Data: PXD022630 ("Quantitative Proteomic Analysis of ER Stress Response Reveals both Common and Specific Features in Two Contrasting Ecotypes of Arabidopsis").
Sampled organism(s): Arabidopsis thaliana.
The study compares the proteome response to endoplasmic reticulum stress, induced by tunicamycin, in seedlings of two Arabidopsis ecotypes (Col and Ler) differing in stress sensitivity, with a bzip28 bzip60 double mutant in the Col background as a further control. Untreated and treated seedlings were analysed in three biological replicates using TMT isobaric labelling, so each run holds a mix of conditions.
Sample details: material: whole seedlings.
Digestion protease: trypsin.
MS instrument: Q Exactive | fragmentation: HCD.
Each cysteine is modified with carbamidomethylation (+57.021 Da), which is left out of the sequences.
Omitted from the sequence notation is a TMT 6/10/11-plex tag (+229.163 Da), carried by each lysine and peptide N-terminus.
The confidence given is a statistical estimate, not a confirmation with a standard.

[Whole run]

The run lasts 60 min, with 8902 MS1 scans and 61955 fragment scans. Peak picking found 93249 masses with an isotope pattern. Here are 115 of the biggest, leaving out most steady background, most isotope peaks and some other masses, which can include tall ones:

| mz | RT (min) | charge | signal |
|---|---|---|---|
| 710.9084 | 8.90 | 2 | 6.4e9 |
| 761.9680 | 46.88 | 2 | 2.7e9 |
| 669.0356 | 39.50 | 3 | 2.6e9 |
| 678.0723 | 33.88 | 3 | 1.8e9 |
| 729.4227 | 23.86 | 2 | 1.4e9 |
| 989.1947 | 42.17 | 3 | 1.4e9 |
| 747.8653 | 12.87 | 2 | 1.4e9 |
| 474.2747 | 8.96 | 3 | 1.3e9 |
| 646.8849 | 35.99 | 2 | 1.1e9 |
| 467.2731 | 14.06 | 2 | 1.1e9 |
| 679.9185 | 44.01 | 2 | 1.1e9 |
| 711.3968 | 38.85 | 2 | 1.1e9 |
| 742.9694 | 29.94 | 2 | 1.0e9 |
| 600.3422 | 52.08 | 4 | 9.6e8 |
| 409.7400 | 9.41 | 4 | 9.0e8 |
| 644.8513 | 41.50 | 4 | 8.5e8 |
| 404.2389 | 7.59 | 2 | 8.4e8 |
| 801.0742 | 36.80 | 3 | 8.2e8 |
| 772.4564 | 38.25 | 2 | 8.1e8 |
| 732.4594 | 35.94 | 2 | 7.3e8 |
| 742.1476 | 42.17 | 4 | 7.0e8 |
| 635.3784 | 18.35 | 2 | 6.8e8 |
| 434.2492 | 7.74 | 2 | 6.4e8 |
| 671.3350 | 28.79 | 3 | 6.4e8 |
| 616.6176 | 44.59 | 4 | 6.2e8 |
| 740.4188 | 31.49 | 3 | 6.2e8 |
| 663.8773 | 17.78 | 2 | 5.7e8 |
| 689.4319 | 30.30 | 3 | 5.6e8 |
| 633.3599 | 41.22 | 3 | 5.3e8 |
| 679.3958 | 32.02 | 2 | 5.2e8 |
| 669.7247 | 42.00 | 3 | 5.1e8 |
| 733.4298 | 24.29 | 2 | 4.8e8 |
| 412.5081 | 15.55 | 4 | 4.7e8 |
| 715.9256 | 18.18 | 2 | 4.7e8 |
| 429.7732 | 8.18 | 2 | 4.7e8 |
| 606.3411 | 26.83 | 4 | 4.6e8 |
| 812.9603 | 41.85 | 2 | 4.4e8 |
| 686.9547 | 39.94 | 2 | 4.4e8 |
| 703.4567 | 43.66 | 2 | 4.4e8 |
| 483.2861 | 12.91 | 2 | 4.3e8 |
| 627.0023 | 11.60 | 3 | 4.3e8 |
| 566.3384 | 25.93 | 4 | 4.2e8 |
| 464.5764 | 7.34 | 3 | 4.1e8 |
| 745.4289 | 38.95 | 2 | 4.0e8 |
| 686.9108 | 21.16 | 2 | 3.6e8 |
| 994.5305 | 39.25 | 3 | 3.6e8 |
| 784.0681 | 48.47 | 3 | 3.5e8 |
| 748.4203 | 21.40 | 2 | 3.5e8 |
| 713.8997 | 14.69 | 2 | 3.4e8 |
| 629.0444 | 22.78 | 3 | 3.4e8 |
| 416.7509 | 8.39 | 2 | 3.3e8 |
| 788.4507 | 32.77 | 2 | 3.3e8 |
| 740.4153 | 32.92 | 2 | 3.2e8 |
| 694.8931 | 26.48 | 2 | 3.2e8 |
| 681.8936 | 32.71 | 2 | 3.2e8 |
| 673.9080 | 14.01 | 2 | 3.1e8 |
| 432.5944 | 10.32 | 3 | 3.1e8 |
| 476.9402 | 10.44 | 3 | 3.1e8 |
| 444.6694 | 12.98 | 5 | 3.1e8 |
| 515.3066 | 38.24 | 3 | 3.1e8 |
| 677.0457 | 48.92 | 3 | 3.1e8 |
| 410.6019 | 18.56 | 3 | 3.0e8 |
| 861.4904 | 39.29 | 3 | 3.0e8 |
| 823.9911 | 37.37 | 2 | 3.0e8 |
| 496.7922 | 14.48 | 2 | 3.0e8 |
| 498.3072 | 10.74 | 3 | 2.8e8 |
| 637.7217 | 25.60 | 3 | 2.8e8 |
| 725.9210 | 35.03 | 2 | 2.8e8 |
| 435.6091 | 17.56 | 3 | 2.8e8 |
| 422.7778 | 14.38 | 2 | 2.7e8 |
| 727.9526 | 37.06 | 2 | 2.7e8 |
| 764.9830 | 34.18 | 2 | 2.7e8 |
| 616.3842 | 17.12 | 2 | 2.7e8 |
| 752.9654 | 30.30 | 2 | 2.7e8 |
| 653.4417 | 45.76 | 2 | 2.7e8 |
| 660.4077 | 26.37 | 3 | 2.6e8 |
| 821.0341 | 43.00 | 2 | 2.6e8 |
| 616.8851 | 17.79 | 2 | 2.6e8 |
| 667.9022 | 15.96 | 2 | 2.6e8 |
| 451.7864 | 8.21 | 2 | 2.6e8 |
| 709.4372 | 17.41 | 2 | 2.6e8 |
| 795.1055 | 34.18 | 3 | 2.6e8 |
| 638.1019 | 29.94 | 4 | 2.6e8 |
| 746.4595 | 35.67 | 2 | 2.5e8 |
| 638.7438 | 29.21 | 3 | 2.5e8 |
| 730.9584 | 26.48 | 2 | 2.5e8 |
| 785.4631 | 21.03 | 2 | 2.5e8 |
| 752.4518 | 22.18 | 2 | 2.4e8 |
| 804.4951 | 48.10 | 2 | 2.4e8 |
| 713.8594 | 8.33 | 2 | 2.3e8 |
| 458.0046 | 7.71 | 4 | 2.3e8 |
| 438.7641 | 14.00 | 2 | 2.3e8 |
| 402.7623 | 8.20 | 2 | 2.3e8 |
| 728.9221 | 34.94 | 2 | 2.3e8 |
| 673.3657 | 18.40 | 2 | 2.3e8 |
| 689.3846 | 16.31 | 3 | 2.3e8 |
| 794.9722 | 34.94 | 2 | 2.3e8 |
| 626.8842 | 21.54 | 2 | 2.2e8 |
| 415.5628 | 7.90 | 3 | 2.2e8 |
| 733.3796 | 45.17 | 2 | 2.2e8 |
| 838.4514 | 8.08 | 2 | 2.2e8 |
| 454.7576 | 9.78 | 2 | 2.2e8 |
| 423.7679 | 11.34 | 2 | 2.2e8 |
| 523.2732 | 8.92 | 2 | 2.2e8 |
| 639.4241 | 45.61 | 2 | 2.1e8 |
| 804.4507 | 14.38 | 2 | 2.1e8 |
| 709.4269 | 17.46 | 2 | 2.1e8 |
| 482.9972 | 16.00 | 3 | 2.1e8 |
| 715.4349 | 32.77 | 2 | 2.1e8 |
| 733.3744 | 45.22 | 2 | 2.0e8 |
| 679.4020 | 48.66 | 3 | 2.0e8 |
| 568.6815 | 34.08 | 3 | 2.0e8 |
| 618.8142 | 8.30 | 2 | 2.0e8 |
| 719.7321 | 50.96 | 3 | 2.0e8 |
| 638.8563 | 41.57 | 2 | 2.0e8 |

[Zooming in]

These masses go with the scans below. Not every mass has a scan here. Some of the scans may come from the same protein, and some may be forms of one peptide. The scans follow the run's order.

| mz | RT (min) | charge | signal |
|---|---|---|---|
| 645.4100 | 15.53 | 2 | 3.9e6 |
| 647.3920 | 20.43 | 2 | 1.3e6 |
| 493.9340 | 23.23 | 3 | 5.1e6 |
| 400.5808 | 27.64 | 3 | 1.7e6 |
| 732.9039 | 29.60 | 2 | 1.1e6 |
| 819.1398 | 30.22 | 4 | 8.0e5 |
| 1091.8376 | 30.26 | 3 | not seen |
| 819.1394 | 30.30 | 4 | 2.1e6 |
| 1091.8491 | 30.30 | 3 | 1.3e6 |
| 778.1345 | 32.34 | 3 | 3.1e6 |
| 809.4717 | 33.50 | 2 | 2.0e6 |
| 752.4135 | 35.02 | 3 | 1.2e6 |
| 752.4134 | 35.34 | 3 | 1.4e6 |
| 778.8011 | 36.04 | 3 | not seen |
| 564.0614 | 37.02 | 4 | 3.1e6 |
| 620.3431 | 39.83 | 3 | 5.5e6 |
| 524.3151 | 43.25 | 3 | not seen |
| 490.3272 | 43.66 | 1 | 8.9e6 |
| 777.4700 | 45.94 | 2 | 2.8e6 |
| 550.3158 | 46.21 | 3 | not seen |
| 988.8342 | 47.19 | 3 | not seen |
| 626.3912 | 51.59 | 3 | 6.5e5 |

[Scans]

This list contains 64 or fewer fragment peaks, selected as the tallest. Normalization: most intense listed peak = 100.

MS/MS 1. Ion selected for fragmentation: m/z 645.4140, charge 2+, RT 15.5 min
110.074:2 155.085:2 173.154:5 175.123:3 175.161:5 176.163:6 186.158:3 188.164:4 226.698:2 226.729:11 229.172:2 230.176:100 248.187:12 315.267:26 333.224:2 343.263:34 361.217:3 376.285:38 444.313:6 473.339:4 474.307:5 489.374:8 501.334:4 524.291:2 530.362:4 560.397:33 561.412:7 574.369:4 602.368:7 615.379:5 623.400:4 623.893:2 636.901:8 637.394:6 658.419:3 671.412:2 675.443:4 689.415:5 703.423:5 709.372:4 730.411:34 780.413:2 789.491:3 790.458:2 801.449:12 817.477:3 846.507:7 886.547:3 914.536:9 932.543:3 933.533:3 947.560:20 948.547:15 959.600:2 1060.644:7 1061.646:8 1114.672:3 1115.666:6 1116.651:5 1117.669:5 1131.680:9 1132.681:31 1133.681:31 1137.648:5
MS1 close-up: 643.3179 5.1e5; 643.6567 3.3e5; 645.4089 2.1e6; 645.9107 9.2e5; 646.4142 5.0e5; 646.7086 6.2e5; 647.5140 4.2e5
Candidate: ITGNDAIK 0.90
Source protein: EH domain-containing protein 1 (EHD1, Q94CF0)
Peak identities: 230.176 is tag ion | 376.285 is y1 | 343.263 is b1 | 730.411 is b5 | 315.267 is a1 | 947.560 is y7 | 801.449 is b6 | 914.536 is b7 | 489.374 is y2 | 636.901 is precursor-NH3^2 | 846.507 is y6 | 444.313 is b2 | 637.394 is precursor-NH3^2 M+1 | 615.379 is b4 | 501.334 is b3 | 473.339 is a3 | 675.443 is y4 | 886.547 is a7 | 789.491 is y5 | 658.419 is y4-NH3

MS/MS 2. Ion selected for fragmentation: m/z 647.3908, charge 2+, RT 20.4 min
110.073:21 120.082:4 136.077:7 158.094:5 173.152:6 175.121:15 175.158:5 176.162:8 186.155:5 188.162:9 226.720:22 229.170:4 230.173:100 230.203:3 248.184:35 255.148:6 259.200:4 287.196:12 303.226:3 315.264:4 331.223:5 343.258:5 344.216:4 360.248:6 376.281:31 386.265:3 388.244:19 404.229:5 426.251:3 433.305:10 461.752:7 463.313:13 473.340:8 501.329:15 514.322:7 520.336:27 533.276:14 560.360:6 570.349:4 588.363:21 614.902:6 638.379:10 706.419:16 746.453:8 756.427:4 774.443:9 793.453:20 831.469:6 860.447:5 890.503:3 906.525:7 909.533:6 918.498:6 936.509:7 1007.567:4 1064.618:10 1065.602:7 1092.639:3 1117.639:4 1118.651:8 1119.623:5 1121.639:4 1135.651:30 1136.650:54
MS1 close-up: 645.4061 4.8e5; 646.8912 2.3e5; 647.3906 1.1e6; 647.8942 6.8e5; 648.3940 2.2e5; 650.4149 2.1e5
Candidate: GTLSWGSK 0.99
Source protein: Protein MODIFIER OF SNC1 1 (MOS1, Q9SB63)
Peak identities: 230.173 is tag ion | 376.281 is y1 | 520.336 is y3 | 588.363 is b4 | 793.453 is y5 | 388.244 is b2 | 706.419 is y4 | 501.329 is b3 | 463.313 is y2 | 287.196 is b1 | 638.379 is precursor-H2O^2 | 774.443 is b5 | 746.453 is a5 | 473.340 is a3 | 831.469 is b6 | 360.248 is a2 | 918.498 is b7 | 560.360 is a4 | 756.427 is b5-H2O | 570.349 is b4-H2O | 259.200 is a1 | 890.503 is a7

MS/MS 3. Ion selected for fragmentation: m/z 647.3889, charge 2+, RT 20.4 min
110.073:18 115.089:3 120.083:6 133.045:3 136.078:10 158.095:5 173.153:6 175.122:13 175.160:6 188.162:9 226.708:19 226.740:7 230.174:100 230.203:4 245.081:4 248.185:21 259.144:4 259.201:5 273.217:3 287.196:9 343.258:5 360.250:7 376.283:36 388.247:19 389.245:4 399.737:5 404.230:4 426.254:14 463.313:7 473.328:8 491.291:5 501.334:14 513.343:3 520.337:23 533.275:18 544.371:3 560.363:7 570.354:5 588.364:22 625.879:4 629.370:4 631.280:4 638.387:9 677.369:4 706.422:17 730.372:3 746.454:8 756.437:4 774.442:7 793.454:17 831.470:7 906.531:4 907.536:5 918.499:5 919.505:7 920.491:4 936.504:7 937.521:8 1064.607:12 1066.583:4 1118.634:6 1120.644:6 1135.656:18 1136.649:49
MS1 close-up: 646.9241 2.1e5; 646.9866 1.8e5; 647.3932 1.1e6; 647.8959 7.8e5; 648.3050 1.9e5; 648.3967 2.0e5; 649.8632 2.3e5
Same precursor as scan 2 and at about the same time. Recurring here: that scan's b5, b6, b7, y1, y2, y3, y4 and y5.
Candidate: GTLSWGSK 0.99
Source protein: Protein MODIFIER OF SNC1 1 (MOS1, Q9SB63)
Peak identities: 230.174 is tag ion | 376.283 is y1 | 520.337 is y3 | 588.364 is b4 | 388.247 is b2 | 706.422 is y4 | 793.454 is y5 | 501.334 is b3 | 638.387 is precursor-H2O^2 | 287.196 is b1 | 746.454 is a5 | 473.328 is a3 | 560.363 is a4 | 774.442 is b5 | 463.313 is y2 | 360.250 is a2 | 831.470 is b6 | 570.354 is b4-H2O | 918.499 is b7 | 907.536 is y6 M+1 | 259.201 is a1 | 906.531 is y6 | 389.245 is b2 M+1 | 756.437 is b5-H2O

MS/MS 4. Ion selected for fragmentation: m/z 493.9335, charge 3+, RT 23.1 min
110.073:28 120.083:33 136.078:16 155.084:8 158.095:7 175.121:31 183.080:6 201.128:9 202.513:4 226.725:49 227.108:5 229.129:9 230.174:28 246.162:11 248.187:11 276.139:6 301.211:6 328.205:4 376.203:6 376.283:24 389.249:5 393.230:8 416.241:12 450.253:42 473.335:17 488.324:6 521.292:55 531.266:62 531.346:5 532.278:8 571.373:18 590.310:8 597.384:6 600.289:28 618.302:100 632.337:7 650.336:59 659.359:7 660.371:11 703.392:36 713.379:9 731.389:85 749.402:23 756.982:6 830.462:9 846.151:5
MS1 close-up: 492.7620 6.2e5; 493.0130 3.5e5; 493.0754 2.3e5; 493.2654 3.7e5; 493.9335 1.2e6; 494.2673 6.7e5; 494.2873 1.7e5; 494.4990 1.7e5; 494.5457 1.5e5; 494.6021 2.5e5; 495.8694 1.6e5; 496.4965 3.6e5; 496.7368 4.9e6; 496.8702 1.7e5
Candidate: ADDSLVEAGFAR 0.99
Source protein: Isoleucine--tRNA ligase, cytoplasmic (At4g10320, F4JLM5)
Peak identities: 618.302 is b4 | 731.389 is b5 | 531.266 is b3 | 650.336 is y6 | 521.292 is y5 | 450.253 is y4 | 703.392 is a5 | 120.083 is imm. F | 175.121 is y1 | 600.289 is b4-H2O | 230.174 is tag ion | 749.402 is y7 | 416.241 is b2 | 246.162 is y2 | 201.128 is internal SL | 830.462 is b6 | 229.129 is y2-NH3 | 713.379 is b5-H2O | 590.310 is a4 | 532.278 is b3 M+1 | 393.230 is y3 | 158.095 is y1-NH3 | 376.203 is y3-NH3 | 301.211 is b1 | 276.139 is internal AGF

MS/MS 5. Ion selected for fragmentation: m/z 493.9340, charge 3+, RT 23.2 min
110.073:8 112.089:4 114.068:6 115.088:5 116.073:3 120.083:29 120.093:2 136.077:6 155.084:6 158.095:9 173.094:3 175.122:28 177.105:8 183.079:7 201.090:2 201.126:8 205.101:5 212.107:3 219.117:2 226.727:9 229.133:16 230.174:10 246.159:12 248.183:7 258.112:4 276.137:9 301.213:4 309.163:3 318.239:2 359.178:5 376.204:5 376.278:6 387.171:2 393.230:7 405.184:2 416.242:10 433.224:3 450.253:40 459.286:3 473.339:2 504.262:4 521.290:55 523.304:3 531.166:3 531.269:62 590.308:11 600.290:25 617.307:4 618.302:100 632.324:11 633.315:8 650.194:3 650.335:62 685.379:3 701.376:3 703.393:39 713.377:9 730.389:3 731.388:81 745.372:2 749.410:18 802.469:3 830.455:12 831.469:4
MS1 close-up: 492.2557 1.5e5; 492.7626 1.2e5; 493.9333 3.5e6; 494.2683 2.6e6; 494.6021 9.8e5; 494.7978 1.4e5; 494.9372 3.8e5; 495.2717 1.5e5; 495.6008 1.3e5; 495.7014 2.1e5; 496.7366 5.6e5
The same precursor as scan 4 and at about the same time. Shared peaks include that scan's b6, y1, y2, y3, y4, y5, y6 and y7.
Candidate: ADDSLVEAGFAR 0.99
Source protein: Isoleucine--tRNA ligase, cytoplasmic (At4g10320, F4JLM5)
Peak identities: 618.302 is b4 | 731.388 is b5 | 650.335 is y6 | 531.269 is b3 | 521.290 is y5 | 450.253 is y4 | 703.393 is a5 | 120.083 is imm. F | 175.122 is y1 | 600.290 is b4-H2O | 749.410 is y7 | 229.133 is y2-NH3 | 246.159 is y2 | 830.455 is b6 | 590.308 is a4 | 632.324 is y6-H2O | 416.242 is b2 | 230.174 is tag ion | 158.095 is y1-NH3 | 276.137 is internal AGF | 713.377 is b5-H2O | 177.105 is internal GF-CO | 201.126 is internal SL | 393.230 is y3 | 183.079 is internal EA-H2O | 205.101 is internal GF | 376.204 is y3-NH3 | 831.469 is b6 M+1 | 504.262 is y5-NH3 | 301.213 is b1 | 112.089 is imm. R-NH3 | 258.112 is internal EAG | 173.094 is internal EA-CO | 802.469 is a6 | 433.224 is y4-NH3 | 219.117 is internal FA | 201.090 is internal EA | 405.184 is internal EAGF

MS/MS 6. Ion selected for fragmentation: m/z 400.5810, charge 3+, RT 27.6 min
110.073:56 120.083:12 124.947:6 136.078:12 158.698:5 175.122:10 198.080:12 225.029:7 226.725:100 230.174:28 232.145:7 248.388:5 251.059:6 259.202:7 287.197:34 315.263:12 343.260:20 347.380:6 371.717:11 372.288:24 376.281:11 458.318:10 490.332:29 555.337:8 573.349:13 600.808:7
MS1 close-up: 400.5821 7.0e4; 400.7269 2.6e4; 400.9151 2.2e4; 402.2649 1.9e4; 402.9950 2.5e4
Candidate: LFHDLIGR 0.95
Source protein: Uncharacterized membrane protein At3g27390 (At3g27390, Q8GUM4)
Peak identities: 110.073 is imm. H | 490.332 is b2 | 230.174 is tag ion | 343.260 is b1 | 573.349 is y5 | 315.263 is a1 | 120.083 is imm. F | 371.717 is b4^2 | 175.122 is y1 | 458.318 is y4 | 555.337 is y5-H2O | 232.145 is y2

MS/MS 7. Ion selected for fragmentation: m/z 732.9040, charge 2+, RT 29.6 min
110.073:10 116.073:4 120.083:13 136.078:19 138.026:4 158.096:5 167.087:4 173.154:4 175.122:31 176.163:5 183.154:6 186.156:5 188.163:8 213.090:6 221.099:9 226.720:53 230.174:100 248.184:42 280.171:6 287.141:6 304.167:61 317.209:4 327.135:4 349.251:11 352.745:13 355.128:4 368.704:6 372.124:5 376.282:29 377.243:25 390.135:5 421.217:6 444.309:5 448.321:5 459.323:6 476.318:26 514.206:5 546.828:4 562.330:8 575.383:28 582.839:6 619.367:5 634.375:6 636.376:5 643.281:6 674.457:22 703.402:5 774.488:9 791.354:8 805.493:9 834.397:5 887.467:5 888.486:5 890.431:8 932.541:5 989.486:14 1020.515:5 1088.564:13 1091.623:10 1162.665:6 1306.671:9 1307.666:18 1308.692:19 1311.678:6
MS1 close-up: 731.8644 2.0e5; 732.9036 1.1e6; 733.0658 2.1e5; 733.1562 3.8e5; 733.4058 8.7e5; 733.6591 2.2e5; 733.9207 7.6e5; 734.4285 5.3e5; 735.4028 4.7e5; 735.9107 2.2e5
Candidate: FVVVMSGPDER 0.99
Source protein: EH domain-containing protein 1 (EHD1, Q94CF0)
Peak identities: 230.174 is tag ion | 304.167 is y2 | 175.122 is y1 | 575.383 is b3 | 476.318 is b2 | 377.243 is b1 | 674.457 is b4 | 989.486 is y9 | 120.083 is imm. F | 1088.564 is y10 | 349.251 is a1 | 805.493 is b5 | 890.431 is y8 | 791.354 is y7 | 643.281 is y6-NH3 | 287.141 is y5^2 | 158.096 is y1-NH3 | 448.321 is a2

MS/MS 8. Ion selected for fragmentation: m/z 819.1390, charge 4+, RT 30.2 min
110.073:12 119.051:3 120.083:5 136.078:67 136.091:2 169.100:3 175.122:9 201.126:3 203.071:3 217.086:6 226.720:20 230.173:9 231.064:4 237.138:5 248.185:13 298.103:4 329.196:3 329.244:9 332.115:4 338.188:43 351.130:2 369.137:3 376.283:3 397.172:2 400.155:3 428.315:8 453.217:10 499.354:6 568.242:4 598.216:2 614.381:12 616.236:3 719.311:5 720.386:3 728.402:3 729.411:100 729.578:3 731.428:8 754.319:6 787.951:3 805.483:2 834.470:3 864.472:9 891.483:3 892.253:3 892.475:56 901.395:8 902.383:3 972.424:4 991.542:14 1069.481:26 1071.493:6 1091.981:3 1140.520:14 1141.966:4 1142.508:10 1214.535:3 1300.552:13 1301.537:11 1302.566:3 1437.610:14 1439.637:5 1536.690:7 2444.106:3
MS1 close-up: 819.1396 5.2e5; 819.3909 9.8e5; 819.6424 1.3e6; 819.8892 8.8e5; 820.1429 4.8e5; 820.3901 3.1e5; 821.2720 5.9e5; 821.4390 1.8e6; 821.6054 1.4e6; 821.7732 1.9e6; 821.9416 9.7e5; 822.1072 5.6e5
Candidate: VVADDYVTDDSGTGIVHCAPAFGEDDYR 0.99
Source protein: Isoleucine--tRNA ligase, cytoplasmic (At4g10320, F4JLM5)
Peak identities: 729.411 is b5 | 136.078 is imm. Y | 892.475 is b6 | 338.188 is y2 | 1069.481 is y9 | 991.542 is b7 | 1140.520 is y10 | 1437.610 is y12 | 1300.552 is y11 | 614.381 is b4 | 110.073 is imm. H | 1301.537 is y11 M+1 | 453.217 is y3 | 230.173 is tag ion | 864.472 is a6 | 329.244 is b1 | 175.122 is y1 | 428.315 is b2 | 901.395 is y7 | 1536.690 is y13 | 754.319 is y6 | 499.354 is b3 | 217.086 is internal TD | 719.311 is y12^2 | 120.083 is imm. F | 237.138 is internal VH | 298.103 is internal HC | 972.424 is y8 | 332.115 is internal TDD | 568.242 is y4 | 231.064 is internal DD | 201.126 is internal VT | 169.100 is internal AP | 203.071 is internal DS | 369.137 is internal HCA | 902.383 is y7 M+1 | 397.172 is internal VHC

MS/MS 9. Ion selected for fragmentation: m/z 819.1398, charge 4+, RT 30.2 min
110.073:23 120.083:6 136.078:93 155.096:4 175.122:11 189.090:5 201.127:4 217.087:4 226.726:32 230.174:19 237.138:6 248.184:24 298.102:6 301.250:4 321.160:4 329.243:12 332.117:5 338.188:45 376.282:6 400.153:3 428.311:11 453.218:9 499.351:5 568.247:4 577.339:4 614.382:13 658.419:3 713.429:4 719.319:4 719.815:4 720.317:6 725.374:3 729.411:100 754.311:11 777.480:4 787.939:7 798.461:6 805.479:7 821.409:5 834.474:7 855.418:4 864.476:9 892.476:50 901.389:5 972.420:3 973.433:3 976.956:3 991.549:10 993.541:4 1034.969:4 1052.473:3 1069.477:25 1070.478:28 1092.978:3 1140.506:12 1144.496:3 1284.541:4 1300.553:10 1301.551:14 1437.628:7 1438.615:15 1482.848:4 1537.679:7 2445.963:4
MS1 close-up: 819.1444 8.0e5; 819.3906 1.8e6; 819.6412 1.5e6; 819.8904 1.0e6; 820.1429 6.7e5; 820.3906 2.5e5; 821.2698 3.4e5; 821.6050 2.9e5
Same precursor as scan 8 and at about the same time. The peaks in common include scan 8's y6, y7, y8, y9, y10, y11, y12 and y12^2.
Candidate: VVADDYVTDDSGTGIVHCAPAFGEDDYR 0.99
Source protein: Isoleucine--tRNA ligase, cytoplasmic (At4g10320, F4JLM5)
Peak identities: 729.411 is b5 | 136.078 is imm. Y | 892.476 is b6 | 338.188 is y2 | 1070.478 is y9 M+1 | 1069.477 is y9 | 110.073 is imm. H | 230.174 is tag ion | 1301.551 is y11 M+1 | 614.382 is b4 | 1140.506 is y10 | 329.243 is b1 | 754.311 is y6 | 175.122 is y1 | 428.311 is b2 | 1300.553 is y11 | 991.549 is b7 | 864.476 is a6 | 453.218 is y3 | 1437.628 is y12 | 120.083 is imm. F | 237.138 is internal VH | 298.102 is internal HC | 720.317 is y12^2 M+2 | 901.389 is y7 | 499.351 is b3 | 332.117 is internal TDD | 189.090 is internal TD-CO | 568.247 is y4 | 201.127 is internal VT | 217.087 is internal TD | 719.815 is y12^2 M+1 | 301.250 is a1 | 719.319 is y12^2 | 321.160 is y2-NH3 | 973.433 is y8 M+1 | 972.420 is y8

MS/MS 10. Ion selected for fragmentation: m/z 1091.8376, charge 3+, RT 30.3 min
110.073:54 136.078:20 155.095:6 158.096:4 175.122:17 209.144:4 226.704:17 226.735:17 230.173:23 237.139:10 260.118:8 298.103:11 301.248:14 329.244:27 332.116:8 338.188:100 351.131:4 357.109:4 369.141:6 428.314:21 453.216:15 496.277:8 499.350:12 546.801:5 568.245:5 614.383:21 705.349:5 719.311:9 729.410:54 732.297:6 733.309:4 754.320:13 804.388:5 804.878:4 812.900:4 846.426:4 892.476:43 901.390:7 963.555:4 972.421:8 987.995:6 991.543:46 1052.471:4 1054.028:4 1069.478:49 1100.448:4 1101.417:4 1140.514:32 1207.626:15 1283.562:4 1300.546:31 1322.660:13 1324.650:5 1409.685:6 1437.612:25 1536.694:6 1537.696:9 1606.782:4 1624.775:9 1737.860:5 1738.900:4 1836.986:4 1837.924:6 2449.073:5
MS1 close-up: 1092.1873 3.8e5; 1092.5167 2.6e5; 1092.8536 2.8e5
The same neutral mass as scan 8, in a different charge state and at about the same time. The peaks in common include scan 8's y7, y8, y9, y10, y11, y12, y12^2 and y13.
Candidate: VVADDYVTDDSGTGIVHCAPAFGEDDYR 0.90
Source protein: Isoleucine--tRNA ligase, cytoplasmic (At4g10320, F4JLM5)
Peak identities: 338.188 is y2 | 110.073 is imm. H | 729.410 is b5 | 1069.478 is y9 | 991.543 is b7 | 892.476 is b6 | 1140.514 is y10 | 1300.546 is y11 | 329.244 is b1 | 1437.612 is y12 | 230.173 is tag ion | 614.383 is b4 | 428.314 is b2 | 136.078 is imm. Y | 175.122 is y1 | 1207.626 is b9 | 453.216 is y3 | 301.248 is a1 | 754.320 is y6 | 1322.660 is b10 | 499.350 is b3 | 298.103 is internal HC | 237.139 is internal VH | 719.311 is y12^2 | 1537.696 is y13 M+1 | 1624.775 is b14 | 332.116 is internal TDD | 972.421 is y8 | 901.390 is y7 | 1409.685 is b11 | 369.141 is internal HCA | 1536.694 is y13 | 1737.860 is b15 | 568.245 is y4 | 1606.782 is b14-H2O | 158.096 is y1-NH3 | 209.144 is internal VH-CO | 963.555 is a7

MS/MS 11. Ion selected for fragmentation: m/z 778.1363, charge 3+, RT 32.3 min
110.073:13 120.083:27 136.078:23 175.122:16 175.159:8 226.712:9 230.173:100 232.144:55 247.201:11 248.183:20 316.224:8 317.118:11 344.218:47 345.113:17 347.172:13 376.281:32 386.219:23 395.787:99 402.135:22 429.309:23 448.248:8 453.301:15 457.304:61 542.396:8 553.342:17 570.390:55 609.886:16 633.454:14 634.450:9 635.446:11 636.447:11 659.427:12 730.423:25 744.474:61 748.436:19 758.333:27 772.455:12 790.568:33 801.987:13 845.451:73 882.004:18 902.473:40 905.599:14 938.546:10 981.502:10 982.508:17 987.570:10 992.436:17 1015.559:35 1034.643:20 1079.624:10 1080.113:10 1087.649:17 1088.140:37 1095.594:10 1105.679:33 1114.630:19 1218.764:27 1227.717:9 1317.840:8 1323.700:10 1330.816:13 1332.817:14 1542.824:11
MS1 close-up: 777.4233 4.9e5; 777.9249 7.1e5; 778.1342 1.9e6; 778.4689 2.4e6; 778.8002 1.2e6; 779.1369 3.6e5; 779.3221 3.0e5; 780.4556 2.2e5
Candidate: NLICN[Deamidated]GLVLAEDGKK 0.99
Source protein: Isoleucine--tRNA ligase, cytoplasmic (At4g10320, F4JLM5)
Peak identities: 230.173 is tag ion | 395.787 is y3^2 | 845.451 is b5 | 457.304 is b2 | 744.474 is y10^2 | 570.390 is b3 | 344.218 is b1 | 902.473 is b6 | 1015.559 is b7 | 1105.679 is y6 | 790.568 is y3 | 376.281 is y1 | 1218.764 is y7 | 730.423 is b4 | 429.309 is a2 | 1034.643 is y5 | 1114.630 is b8 | 882.004 is y12^2 | 553.342 is y6^2 | 609.886 is y7^2 | 453.301 is y4^2 | 905.599 is y4 | 801.987 is y11^2 | 659.427 is y8^2 | 772.455 is precursor-NH3^3 | 1542.824 is b12 | 938.546 is y13^2 | 987.570 is a7 | 1227.717 is b9 | 316.224 is a1 | 1317.840 is y8 | 542.396 is a3

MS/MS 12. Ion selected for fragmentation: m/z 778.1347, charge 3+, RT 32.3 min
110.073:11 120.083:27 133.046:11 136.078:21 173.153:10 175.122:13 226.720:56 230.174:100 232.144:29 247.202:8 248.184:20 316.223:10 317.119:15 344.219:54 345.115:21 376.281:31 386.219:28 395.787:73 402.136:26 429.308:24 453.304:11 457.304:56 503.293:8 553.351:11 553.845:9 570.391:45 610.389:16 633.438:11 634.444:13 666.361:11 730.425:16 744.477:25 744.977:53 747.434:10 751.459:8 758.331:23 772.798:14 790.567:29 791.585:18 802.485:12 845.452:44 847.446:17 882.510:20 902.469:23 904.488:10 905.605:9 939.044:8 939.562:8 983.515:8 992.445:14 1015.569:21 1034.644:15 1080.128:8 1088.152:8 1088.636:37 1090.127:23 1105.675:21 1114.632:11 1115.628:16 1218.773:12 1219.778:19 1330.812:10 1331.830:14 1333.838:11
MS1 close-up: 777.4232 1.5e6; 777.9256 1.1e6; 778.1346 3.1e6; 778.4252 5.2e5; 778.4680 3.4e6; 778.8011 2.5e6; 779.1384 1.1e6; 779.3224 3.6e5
Same precursor as scan 11 and at about the same time. Shared peaks include that scan's y3^2, y4, y4^2, y5, y6, y6^2, y7 and y10^2.
Candidate: NLICN[Deamidated]GLVLAEDGKK 0.99
Source protein: Isoleucine--tRNA ligase, cytoplasmic (At4g10320, F4JLM5)
Peak identities: 230.174 is tag ion | 395.787 is y3^2 | 457.304 is b2 | 344.219 is b1 | 570.391 is b3 | 845.452 is b5 | 376.281 is y1 | 790.567 is y3 | 744.477 is y10^2 | 429.308 is a2 | 902.469 is b6 | 1015.569 is b7 | 1105.675 is y6 | 730.425 is b4 | 1034.644 is y5 | 1218.773 is y7 | 453.304 is y4^2 | 553.351 is y6^2 | 133.046 is imm. C(cam) | 1114.632 is b8 | 316.223 is a1 | 905.605 is y4 | 553.845 is y6^2 M+1

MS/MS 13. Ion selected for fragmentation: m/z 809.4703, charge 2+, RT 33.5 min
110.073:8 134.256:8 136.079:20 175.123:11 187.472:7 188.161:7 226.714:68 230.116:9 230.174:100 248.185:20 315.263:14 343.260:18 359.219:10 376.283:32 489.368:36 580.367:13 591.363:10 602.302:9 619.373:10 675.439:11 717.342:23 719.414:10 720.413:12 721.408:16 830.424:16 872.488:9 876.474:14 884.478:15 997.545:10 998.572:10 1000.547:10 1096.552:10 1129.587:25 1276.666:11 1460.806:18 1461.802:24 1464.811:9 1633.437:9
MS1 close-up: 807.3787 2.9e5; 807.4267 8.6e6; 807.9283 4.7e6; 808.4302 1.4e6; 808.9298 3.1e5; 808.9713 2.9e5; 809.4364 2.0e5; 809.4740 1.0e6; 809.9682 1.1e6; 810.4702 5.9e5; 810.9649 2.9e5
Candidate: EQDDLLADLK 0.99
Source protein: EH domain-containing protein 1 (EHD1, Q94CF0)
Peak identities: 230.174 is tag ion | 489.368 is y2 | 376.283 is y1 | 1129.587 is b8 | 717.342 is b4 | 830.424 is b5 | 675.439 is y4 | 359.219 is b1 | 602.302 is b3
Probably co-isolated: LFEQEYGFK (2+, m/z 809.96): 580.367 is y3 | 619.373 is b3 | 872.488 is y5 | 876.474 is b5 | 1000.547 is y6 | 1276.666 is y8

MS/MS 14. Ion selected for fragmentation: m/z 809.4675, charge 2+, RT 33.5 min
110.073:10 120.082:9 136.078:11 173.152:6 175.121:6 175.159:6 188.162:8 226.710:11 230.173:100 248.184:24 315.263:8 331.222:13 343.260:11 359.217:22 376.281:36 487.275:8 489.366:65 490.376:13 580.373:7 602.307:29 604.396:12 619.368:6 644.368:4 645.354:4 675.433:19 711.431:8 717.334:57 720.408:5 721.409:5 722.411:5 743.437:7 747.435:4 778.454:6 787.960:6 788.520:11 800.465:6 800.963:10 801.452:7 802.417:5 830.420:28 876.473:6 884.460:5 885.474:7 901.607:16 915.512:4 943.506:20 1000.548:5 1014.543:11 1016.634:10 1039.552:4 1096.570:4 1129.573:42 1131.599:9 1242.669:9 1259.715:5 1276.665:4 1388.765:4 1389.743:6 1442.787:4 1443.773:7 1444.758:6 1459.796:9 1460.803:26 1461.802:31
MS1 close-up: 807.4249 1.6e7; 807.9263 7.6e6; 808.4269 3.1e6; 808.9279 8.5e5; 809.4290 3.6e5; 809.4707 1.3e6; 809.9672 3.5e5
The same precursor as scan 13 and at about the same time. Recurring here: that scan's b1, b3, b4, b5, b8, y1, y2 and y4.
Candidate: EQDDLLADLK 0.99
Source protein: EH domain-containing protein 1 (EHD1, Q94CF0)
Peak identities: 230.173 is tag ion | 489.366 is y2 | 717.334 is b4 | 1129.573 is b8 | 376.281 is y1 | 602.307 is b3 | 830.420 is b5 | 359.217 is b1 | 943.506 is b6 | 675.433 is y4 | 901.607 is y6 | 490.376 is y2 M+1 | 331.222 is a1 | 604.396 is y3 | 1014.543 is b7 | 788.520 is y5 | 1016.634 is y7 | 800.963 is precursor-NH3^2 | 1242.669 is b9 | 487.275 is b2 | 801.452 is precursor-NH3^2 M+1 | 800.465 is precursor-H2O^2 | 1259.715 is y9 | 802.417 is a5 | 915.512 is a6
Probably co-isolated: LFEQEYGFK (2+, m/z 809.96): 580.373 is y3 | 619.368 is b3 | 743.437 is y4 | 747.435 is b4 | 876.473 is b5 | 1000.548 is y6 | 1039.552 is b6 | 1096.570 is b7 | 1276.665 is y8

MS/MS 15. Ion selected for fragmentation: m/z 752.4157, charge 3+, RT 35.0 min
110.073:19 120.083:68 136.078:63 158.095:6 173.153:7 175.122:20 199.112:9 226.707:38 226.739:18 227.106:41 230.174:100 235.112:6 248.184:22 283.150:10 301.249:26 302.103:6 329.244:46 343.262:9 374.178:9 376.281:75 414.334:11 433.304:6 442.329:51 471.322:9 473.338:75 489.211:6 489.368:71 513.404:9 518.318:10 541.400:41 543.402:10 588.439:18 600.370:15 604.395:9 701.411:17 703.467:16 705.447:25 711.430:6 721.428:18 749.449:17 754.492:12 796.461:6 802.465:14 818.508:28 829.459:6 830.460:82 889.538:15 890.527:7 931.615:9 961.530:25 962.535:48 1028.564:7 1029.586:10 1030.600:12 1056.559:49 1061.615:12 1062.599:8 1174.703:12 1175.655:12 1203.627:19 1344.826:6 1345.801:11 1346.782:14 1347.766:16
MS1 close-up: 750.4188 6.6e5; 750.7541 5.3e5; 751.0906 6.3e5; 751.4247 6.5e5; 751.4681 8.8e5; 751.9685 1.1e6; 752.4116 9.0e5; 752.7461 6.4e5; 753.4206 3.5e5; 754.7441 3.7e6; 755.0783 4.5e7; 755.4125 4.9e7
Candidate: LQETEPEFYADDVIK 0.99
Source protein: Uncharacterized protein (AN1_LOCUS21855, A0A654G0D3)
Peak identities: 230.174 is tag ion | 830.460 is b5 | 376.281 is y1 | 489.368 is y2 | 120.083 is imm. F | 136.078 is imm. Y | 1056.559 is b7 | 818.508 is y5 | 1203.627 is b8 | 588.439 is y3 | 701.411 is b4 | 703.467 is y4 | 889.538 is y6 | 600.370 is b3 | 802.465 is a5 | 471.322 is b2 | 343.262 is b1 | 374.178 is internal PEF | 890.527 is y6 M+1 | 1028.564 is a7 | 302.103 is internal ADD
Probably co-isolated: VIVPDFEPK (2+, m/z 751.47): 442.329 is b2 | 473.338 is y2 | 541.400 is b3 | 749.449 is y4 | 961.530 is y6 | 1029.586 is b7

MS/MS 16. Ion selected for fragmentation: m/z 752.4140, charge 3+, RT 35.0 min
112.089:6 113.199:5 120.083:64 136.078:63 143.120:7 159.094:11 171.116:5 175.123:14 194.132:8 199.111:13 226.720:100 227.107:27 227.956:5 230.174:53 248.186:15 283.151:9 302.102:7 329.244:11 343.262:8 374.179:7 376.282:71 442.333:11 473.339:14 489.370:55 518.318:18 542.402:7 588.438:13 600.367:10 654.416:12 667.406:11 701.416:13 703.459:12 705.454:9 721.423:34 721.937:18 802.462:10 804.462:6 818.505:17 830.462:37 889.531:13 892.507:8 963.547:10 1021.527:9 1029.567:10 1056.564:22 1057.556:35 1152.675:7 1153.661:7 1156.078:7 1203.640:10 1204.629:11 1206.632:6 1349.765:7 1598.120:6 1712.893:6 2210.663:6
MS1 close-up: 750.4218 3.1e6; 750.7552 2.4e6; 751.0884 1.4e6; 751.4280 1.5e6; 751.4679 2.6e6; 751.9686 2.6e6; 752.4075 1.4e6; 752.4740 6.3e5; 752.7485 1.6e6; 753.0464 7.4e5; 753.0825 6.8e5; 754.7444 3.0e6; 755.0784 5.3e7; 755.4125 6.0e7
The same precursor as scan 15 and at about the same time. The peaks in common include that scan's b7, b8, y1, y2, y3, y4, y5 and y6.
Candidate: LQETEPEFYADDVIK 0.99
Source protein: Uncharacterized protein (AN1_LOCUS21855, A0A654G0D3)
Peak identities: 376.282 is y1 | 120.083 is imm. F | 136.078 is imm. Y | 489.370 is y2 | 230.174 is tag ion | 830.462 is b5 | 227.107 is internal EP | 1056.564 is b7 | 818.505 is y5 | 588.438 is y3 | 889.531 is y6 | 199.111 is internal EP-CO | 701.416 is b4 | 703.459 is y4 | 1204.629 is b8 M+1 | 1203.640 is b8 | 600.367 is b3 | 802.462 is a5 | 343.262 is b1 | 302.102 is internal ADD | 374.179 is internal PEF

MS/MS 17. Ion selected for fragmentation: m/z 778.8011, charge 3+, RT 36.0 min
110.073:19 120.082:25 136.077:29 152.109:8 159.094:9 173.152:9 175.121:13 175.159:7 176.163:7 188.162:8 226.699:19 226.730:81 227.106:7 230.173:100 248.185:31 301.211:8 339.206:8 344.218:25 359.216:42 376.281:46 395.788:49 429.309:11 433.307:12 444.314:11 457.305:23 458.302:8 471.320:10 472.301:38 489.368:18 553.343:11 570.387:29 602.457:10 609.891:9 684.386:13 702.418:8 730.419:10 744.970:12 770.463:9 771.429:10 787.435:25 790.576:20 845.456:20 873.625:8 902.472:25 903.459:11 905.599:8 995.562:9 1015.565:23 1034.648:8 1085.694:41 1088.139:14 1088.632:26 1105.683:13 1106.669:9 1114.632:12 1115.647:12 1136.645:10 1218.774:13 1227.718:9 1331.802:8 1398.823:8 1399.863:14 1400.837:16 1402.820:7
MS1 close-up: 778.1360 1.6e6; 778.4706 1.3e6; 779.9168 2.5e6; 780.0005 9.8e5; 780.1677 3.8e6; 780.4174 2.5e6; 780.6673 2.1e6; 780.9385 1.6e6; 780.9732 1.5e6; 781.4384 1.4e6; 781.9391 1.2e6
Candidate: NLICN[Deamidated]GLVLAEDGKK picked at isotope +2 0.90
Source protein: Isoleucine--tRNA ligase, cytoplasmic (At4g10320, F4JLM5)
Peak identities: 230.173 is tag ion | 395.788 is y3^2 | 376.281 is y1 | 570.387 is b3 | 1088.632 is y6-NH3 | 902.472 is b6 | 344.218 is b1 | 1015.565 is b7 | 457.305 is b2 | 790.576 is y3 | 845.456 is b5 | 1105.683 is y6 | 1218.774 is y7 | 1115.647 is b8 M+1 | 1114.632 is b8 | 429.309 is a2 | 553.343 is y6^2 | 730.419 is b4 | 609.891 is y7^2 | 1106.669 is y6 M+1 | 1227.718 is b9 | 458.302 is b2 M+1 | 1034.648 is y5 | 905.599 is y4

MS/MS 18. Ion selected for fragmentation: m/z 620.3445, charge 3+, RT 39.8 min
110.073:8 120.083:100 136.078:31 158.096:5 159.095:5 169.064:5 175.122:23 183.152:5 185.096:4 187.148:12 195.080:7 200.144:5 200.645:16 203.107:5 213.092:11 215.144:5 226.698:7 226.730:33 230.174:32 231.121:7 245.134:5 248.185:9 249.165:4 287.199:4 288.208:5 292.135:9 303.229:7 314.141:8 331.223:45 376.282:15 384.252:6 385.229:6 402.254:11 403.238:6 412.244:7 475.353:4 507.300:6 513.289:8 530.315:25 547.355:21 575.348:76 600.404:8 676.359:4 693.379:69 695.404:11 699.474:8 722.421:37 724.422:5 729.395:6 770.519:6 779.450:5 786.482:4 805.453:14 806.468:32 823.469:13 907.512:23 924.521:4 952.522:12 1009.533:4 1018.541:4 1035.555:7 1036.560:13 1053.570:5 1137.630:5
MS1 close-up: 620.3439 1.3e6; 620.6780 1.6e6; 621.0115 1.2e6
Candidate: TPFFTETLYQNLR 0.99
Source protein: Isoleucine--tRNA ligase, cytoplasmic (At4g10320, F4JLM5)
Peak identities: 120.083 is imm. F | 575.348 is b3 | 693.379 is y5 | 331.223 is b1 | 722.421 is b4 | 230.174 is tag ion | 806.468 is y6 | 136.078 is imm. Y | 530.315 is y4 | 175.122 is y1 | 907.512 is y7 | 547.355 is a3 | 805.453 is b5-H2O | 823.469 is b5 | 1036.560 is y8 | 952.522 is b6 | 187.148 is internal TL-CO | 402.254 is y3 | 292.135 is internal YQ | 513.289 is y4-NH3 | 1035.555 is b7-H2O | 303.229 is a1 | 385.229 is y3-NH3 | 245.134 is internal PF | 215.144 is internal TL | 158.096 is y1-NH3 | 1053.570 is b7 | 288.208 is y2 | 1018.541 is y8-H2O | 676.359 is y5-NH3 | 924.521 is a6

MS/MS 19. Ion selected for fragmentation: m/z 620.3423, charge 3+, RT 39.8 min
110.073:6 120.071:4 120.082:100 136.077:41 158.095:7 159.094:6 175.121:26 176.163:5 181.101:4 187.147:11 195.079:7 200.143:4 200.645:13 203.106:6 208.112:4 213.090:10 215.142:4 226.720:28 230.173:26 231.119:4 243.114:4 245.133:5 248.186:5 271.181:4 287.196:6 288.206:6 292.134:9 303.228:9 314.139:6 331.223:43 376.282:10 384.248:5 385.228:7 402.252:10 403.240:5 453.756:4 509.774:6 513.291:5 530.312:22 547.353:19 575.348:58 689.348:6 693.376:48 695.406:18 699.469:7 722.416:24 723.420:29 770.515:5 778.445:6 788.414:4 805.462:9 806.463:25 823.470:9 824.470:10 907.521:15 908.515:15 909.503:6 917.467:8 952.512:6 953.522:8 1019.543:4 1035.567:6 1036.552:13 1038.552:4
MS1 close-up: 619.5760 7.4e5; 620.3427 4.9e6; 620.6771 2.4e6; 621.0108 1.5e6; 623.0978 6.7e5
Same precursor as scan 18 and at about the same time. The peaks in common include scan 18's y1, y2, y3, y4, y5, y6, y7 and y8.
Candidate: TPFFTETLYQNLR 0.99
Source protein: Isoleucine--tRNA ligase, cytoplasmic (At4g10320, F4JLM5)
Peak identities: 120.082 is imm. F | 575.348 is b3 | 693.376 is y5 | 331.223 is b1 | 136.077 is imm. Y | 230.173 is tag ion | 175.121 is y1 | 806.463 is y6 | 722.416 is b4 | 530.312 is y4 | 547.353 is a3 | 908.515 is y7 M+1 | 907.521 is y7 | 1036.552 is y8 | 187.147 is internal TL-CO | 402.252 is y3 | 292.134 is internal YQ | 303.228 is a1 | 805.462 is b5-H2O | 823.470 is b5 | 158.095 is y1-NH3 | 385.228 is y3-NH3 | 288.206 is y2 | 952.512 is b6 | 909.503 is y7 M+2 | 509.774 is y8-H2O^2 | 245.133 is internal PF | 243.114 is internal QN | 215.142 is internal TL | 271.181 is y2-NH3

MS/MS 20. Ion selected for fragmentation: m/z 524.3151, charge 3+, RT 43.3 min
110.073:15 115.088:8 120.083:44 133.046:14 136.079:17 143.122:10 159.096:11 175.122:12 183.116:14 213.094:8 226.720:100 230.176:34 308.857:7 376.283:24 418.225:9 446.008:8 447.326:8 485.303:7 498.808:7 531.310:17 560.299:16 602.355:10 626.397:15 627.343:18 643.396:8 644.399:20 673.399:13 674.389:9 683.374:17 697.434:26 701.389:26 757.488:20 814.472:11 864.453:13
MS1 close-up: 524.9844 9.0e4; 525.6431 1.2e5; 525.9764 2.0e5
Candidate: GPTESILLLGWR 0.95
Source protein: Putative ion channel POLLUX-like 2 (At5g43745, Q940Y9)
Peak identities: 230.176 is tag ion | 701.389 is b5 | 644.399 is y5 | 757.488 is y6 | 683.374 is b5-H2O | 531.310 is y4 | 175.122 is y1 | 159.096 is imm. W | 814.472 is b6 | 418.225 is y3 | 485.303 is b3

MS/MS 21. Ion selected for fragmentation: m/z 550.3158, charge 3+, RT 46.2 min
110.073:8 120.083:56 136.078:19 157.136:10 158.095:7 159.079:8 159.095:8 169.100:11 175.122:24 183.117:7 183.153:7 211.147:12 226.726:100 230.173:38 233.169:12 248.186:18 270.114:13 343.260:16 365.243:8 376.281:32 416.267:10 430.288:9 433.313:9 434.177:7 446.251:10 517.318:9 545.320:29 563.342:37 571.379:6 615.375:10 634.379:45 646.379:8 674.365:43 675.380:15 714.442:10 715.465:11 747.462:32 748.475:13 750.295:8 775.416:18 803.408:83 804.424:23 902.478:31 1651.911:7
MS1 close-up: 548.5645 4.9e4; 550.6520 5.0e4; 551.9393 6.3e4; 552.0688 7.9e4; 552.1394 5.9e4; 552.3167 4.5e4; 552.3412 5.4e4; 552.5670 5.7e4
Candidate: ESVEEVLAFIQR 0.99
Source protein: Rhodanese-like domain-containing protein 7 (STR7, Q1JPN0)
Peak identities: 803.408 is b5 | 120.083 is imm. F | 634.379 is y5 | 674.365 is b4 | 230.173 is tag ion | 563.342 is y4 | 747.462 is y6 | 902.478 is b6 | 545.320 is b3 | 175.122 is y1 | 804.424 is b5 M+1 | 775.416 is a5 | 675.380 is b4 M+1 | 748.475 is y6 M+1 | 446.251 is b2 | 416.267 is y3 | 646.379 is a4 | 158.095 is y1-NH3

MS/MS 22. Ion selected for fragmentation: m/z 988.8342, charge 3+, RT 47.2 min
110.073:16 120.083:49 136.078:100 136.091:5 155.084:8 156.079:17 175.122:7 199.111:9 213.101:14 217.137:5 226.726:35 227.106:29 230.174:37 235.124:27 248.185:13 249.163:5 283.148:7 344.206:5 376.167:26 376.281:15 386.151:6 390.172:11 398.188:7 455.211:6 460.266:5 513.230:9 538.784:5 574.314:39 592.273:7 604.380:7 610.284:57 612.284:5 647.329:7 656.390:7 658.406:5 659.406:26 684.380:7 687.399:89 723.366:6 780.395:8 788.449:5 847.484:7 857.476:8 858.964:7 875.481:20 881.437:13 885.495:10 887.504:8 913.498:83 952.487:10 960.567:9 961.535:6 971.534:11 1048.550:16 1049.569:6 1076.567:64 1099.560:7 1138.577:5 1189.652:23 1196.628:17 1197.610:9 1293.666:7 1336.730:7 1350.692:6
Candidate: TENLPEYIFYDGPPFATGLPHYGH 0.99
Source protein: Isoleucine--tRNA ligase, cytoplasmic (At4g10320, F4JLM5)
Peak identities: 136.078 is imm. Y | 687.399 is b4 | 913.498 is b6 | 1076.567 is b7 | 610.284 is y5 | 120.083 is imm. F | 574.314 is b3 | 230.174 is tag ion | 227.106 is internal PE | 235.124 is internal PH | 659.406 is a4 | 376.167 is y3 | 1189.652 is b8 | 1196.628 is y11 | 156.079 is y1 | 110.073 is imm. H | 213.101 is y2 | 881.437 is y8 | 390.172 is internal PEY | 885.495 is a6 | 952.487 is y9 | 199.111 is internal PE-CO | 513.230 is y4 | 780.395 is y7 | 155.084 is internal GP | 647.329 is y12^2 | 398.188 is internal PHY | 1293.666 is y12 | 1099.560 is y10 | 1336.730 is b9 | 1350.692 is y13 | 455.211 is internal PHYG | 723.366 is y6 | 460.266 is b2

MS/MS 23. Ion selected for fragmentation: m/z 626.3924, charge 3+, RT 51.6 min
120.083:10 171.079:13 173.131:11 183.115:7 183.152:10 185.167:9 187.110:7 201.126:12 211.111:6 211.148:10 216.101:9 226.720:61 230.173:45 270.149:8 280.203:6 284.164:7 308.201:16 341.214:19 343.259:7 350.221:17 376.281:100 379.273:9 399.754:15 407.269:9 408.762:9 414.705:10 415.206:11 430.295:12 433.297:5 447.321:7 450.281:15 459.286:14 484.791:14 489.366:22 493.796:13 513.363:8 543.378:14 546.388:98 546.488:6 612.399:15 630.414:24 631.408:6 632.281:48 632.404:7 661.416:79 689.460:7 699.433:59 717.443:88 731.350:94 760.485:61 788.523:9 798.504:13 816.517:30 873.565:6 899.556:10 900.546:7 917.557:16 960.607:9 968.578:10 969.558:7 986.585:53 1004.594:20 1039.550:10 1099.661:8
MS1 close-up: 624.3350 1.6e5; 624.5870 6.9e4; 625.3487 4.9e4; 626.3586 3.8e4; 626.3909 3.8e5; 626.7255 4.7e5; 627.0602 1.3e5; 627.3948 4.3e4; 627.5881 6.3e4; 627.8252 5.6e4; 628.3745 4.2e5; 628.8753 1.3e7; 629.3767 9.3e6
Candidate: ISLSSVTSIVDGLK 0.99
Source protein: EH domain-containing protein 1 (EHD1, Q94CF0)
Peak identities: 376.281 is y1 | 546.388 is y3 | 717.443 is b5 | 661.416 is y4 | 760.485 is y5 | 699.433 is b5-H2O | 986.585 is b8-H2O | 230.173 is tag ion | 816.517 is b6 | 630.414 is b4 | 489.366 is y2 | 1004.594 is b8 | 917.557 is b7 | 612.399 is b4-H2O | 543.378 is b3 | 798.504 is b6-H2O | 201.126 is internal SL | 430.295 is b2 | 173.131 is internal SL-CO | 899.556 is b7-H2O | 960.607 is y7 | 788.523 is a6 | 1099.661 is b9-H2O | 187.110 is internal SV | 183.115 is internal SL-H2O | 343.259 is b1 | 900.546 is b7-H2O M+1 | 873.565 is y6 | 631.408 is b4 M+1

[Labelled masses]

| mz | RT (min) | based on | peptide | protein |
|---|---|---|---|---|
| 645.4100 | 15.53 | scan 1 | ITGNDAIK | EHD1 |
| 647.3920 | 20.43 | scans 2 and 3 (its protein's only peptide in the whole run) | GTLSWGSK | MOS1 (rests on one peptide) |
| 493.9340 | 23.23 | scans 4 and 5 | ADDSLVEAGFAR | At4g10320 |
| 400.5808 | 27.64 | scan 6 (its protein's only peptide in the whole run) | LFHDLIGR | At3g27390 (rests on one peptide) |
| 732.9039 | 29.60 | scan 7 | FVVVMSGPDER | EHD1 |
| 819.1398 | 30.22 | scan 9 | VVADDYVTDDSGTGIVHCAPAFGEDDYR | At4g10320 |
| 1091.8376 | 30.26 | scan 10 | VVADDYVTDDSGTGIVHCAPAFGEDDYR | At4g10320 |
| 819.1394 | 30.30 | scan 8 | VVADDYVTDDSGTGIVHCAPAFGEDDYR | At4g10320 |
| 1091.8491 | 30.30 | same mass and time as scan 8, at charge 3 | VVADDYVTDDSGTGIVHCAPAFGEDDYR | At4g10320 |
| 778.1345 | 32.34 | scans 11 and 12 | NLICN[Deamidated]GLVLAEDGKK | At4g10320 |
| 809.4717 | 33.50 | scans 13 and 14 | EQDDLLADLK | EHD1 |
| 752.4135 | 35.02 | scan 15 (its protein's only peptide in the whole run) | LQETEPEFYADDVIK | Uncharacterized protein (A0A654G0D3) (rests on one peptide) |
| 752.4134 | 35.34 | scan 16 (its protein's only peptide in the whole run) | LQETEPEFYADDVIK | Uncharacterized protein (A0A654G0D3) (rests on one peptide) |
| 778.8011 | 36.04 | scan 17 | NLICN[Deamidated]GLVLAEDGKK picked at isotope +2 | At4g10320 |
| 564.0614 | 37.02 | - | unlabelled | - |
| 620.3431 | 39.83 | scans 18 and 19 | TPFFTETLYQNLR | At4g10320 |
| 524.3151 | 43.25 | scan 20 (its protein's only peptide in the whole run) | GPTESILLLGWR | At5g43745 (rests on one peptide) |
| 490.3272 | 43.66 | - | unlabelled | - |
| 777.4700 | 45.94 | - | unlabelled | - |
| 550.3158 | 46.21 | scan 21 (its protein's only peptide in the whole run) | ESVEEVLAFIQR | STR7 (rests on one peptide) |
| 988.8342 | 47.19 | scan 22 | TENLPEYIFYDGPPFATGLPHYGH | At4g10320 |
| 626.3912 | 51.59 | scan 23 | ISLSSVTSIVDGLK | EHD1 |

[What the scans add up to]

- Scans 1, 7, 13, 14 and 23: 4 peptides of EH domain-containing protein 1 (EHD1, Q94CF0). These scans cover residues 34-41, 152-165, 236-246 and 417-426 of its 545 residues.
- Scans 4, 5, 8, 9, 10, 11, 12, 17, 18, 19 and 22: 5 peptides of Isoleucine--tRNA ligase, cytoplasmic (At4g10320, F4JLM5). These scans cover residues 36-59, 337-364, 618-632, 805-817 and 1003-1014 of its 1190 residues.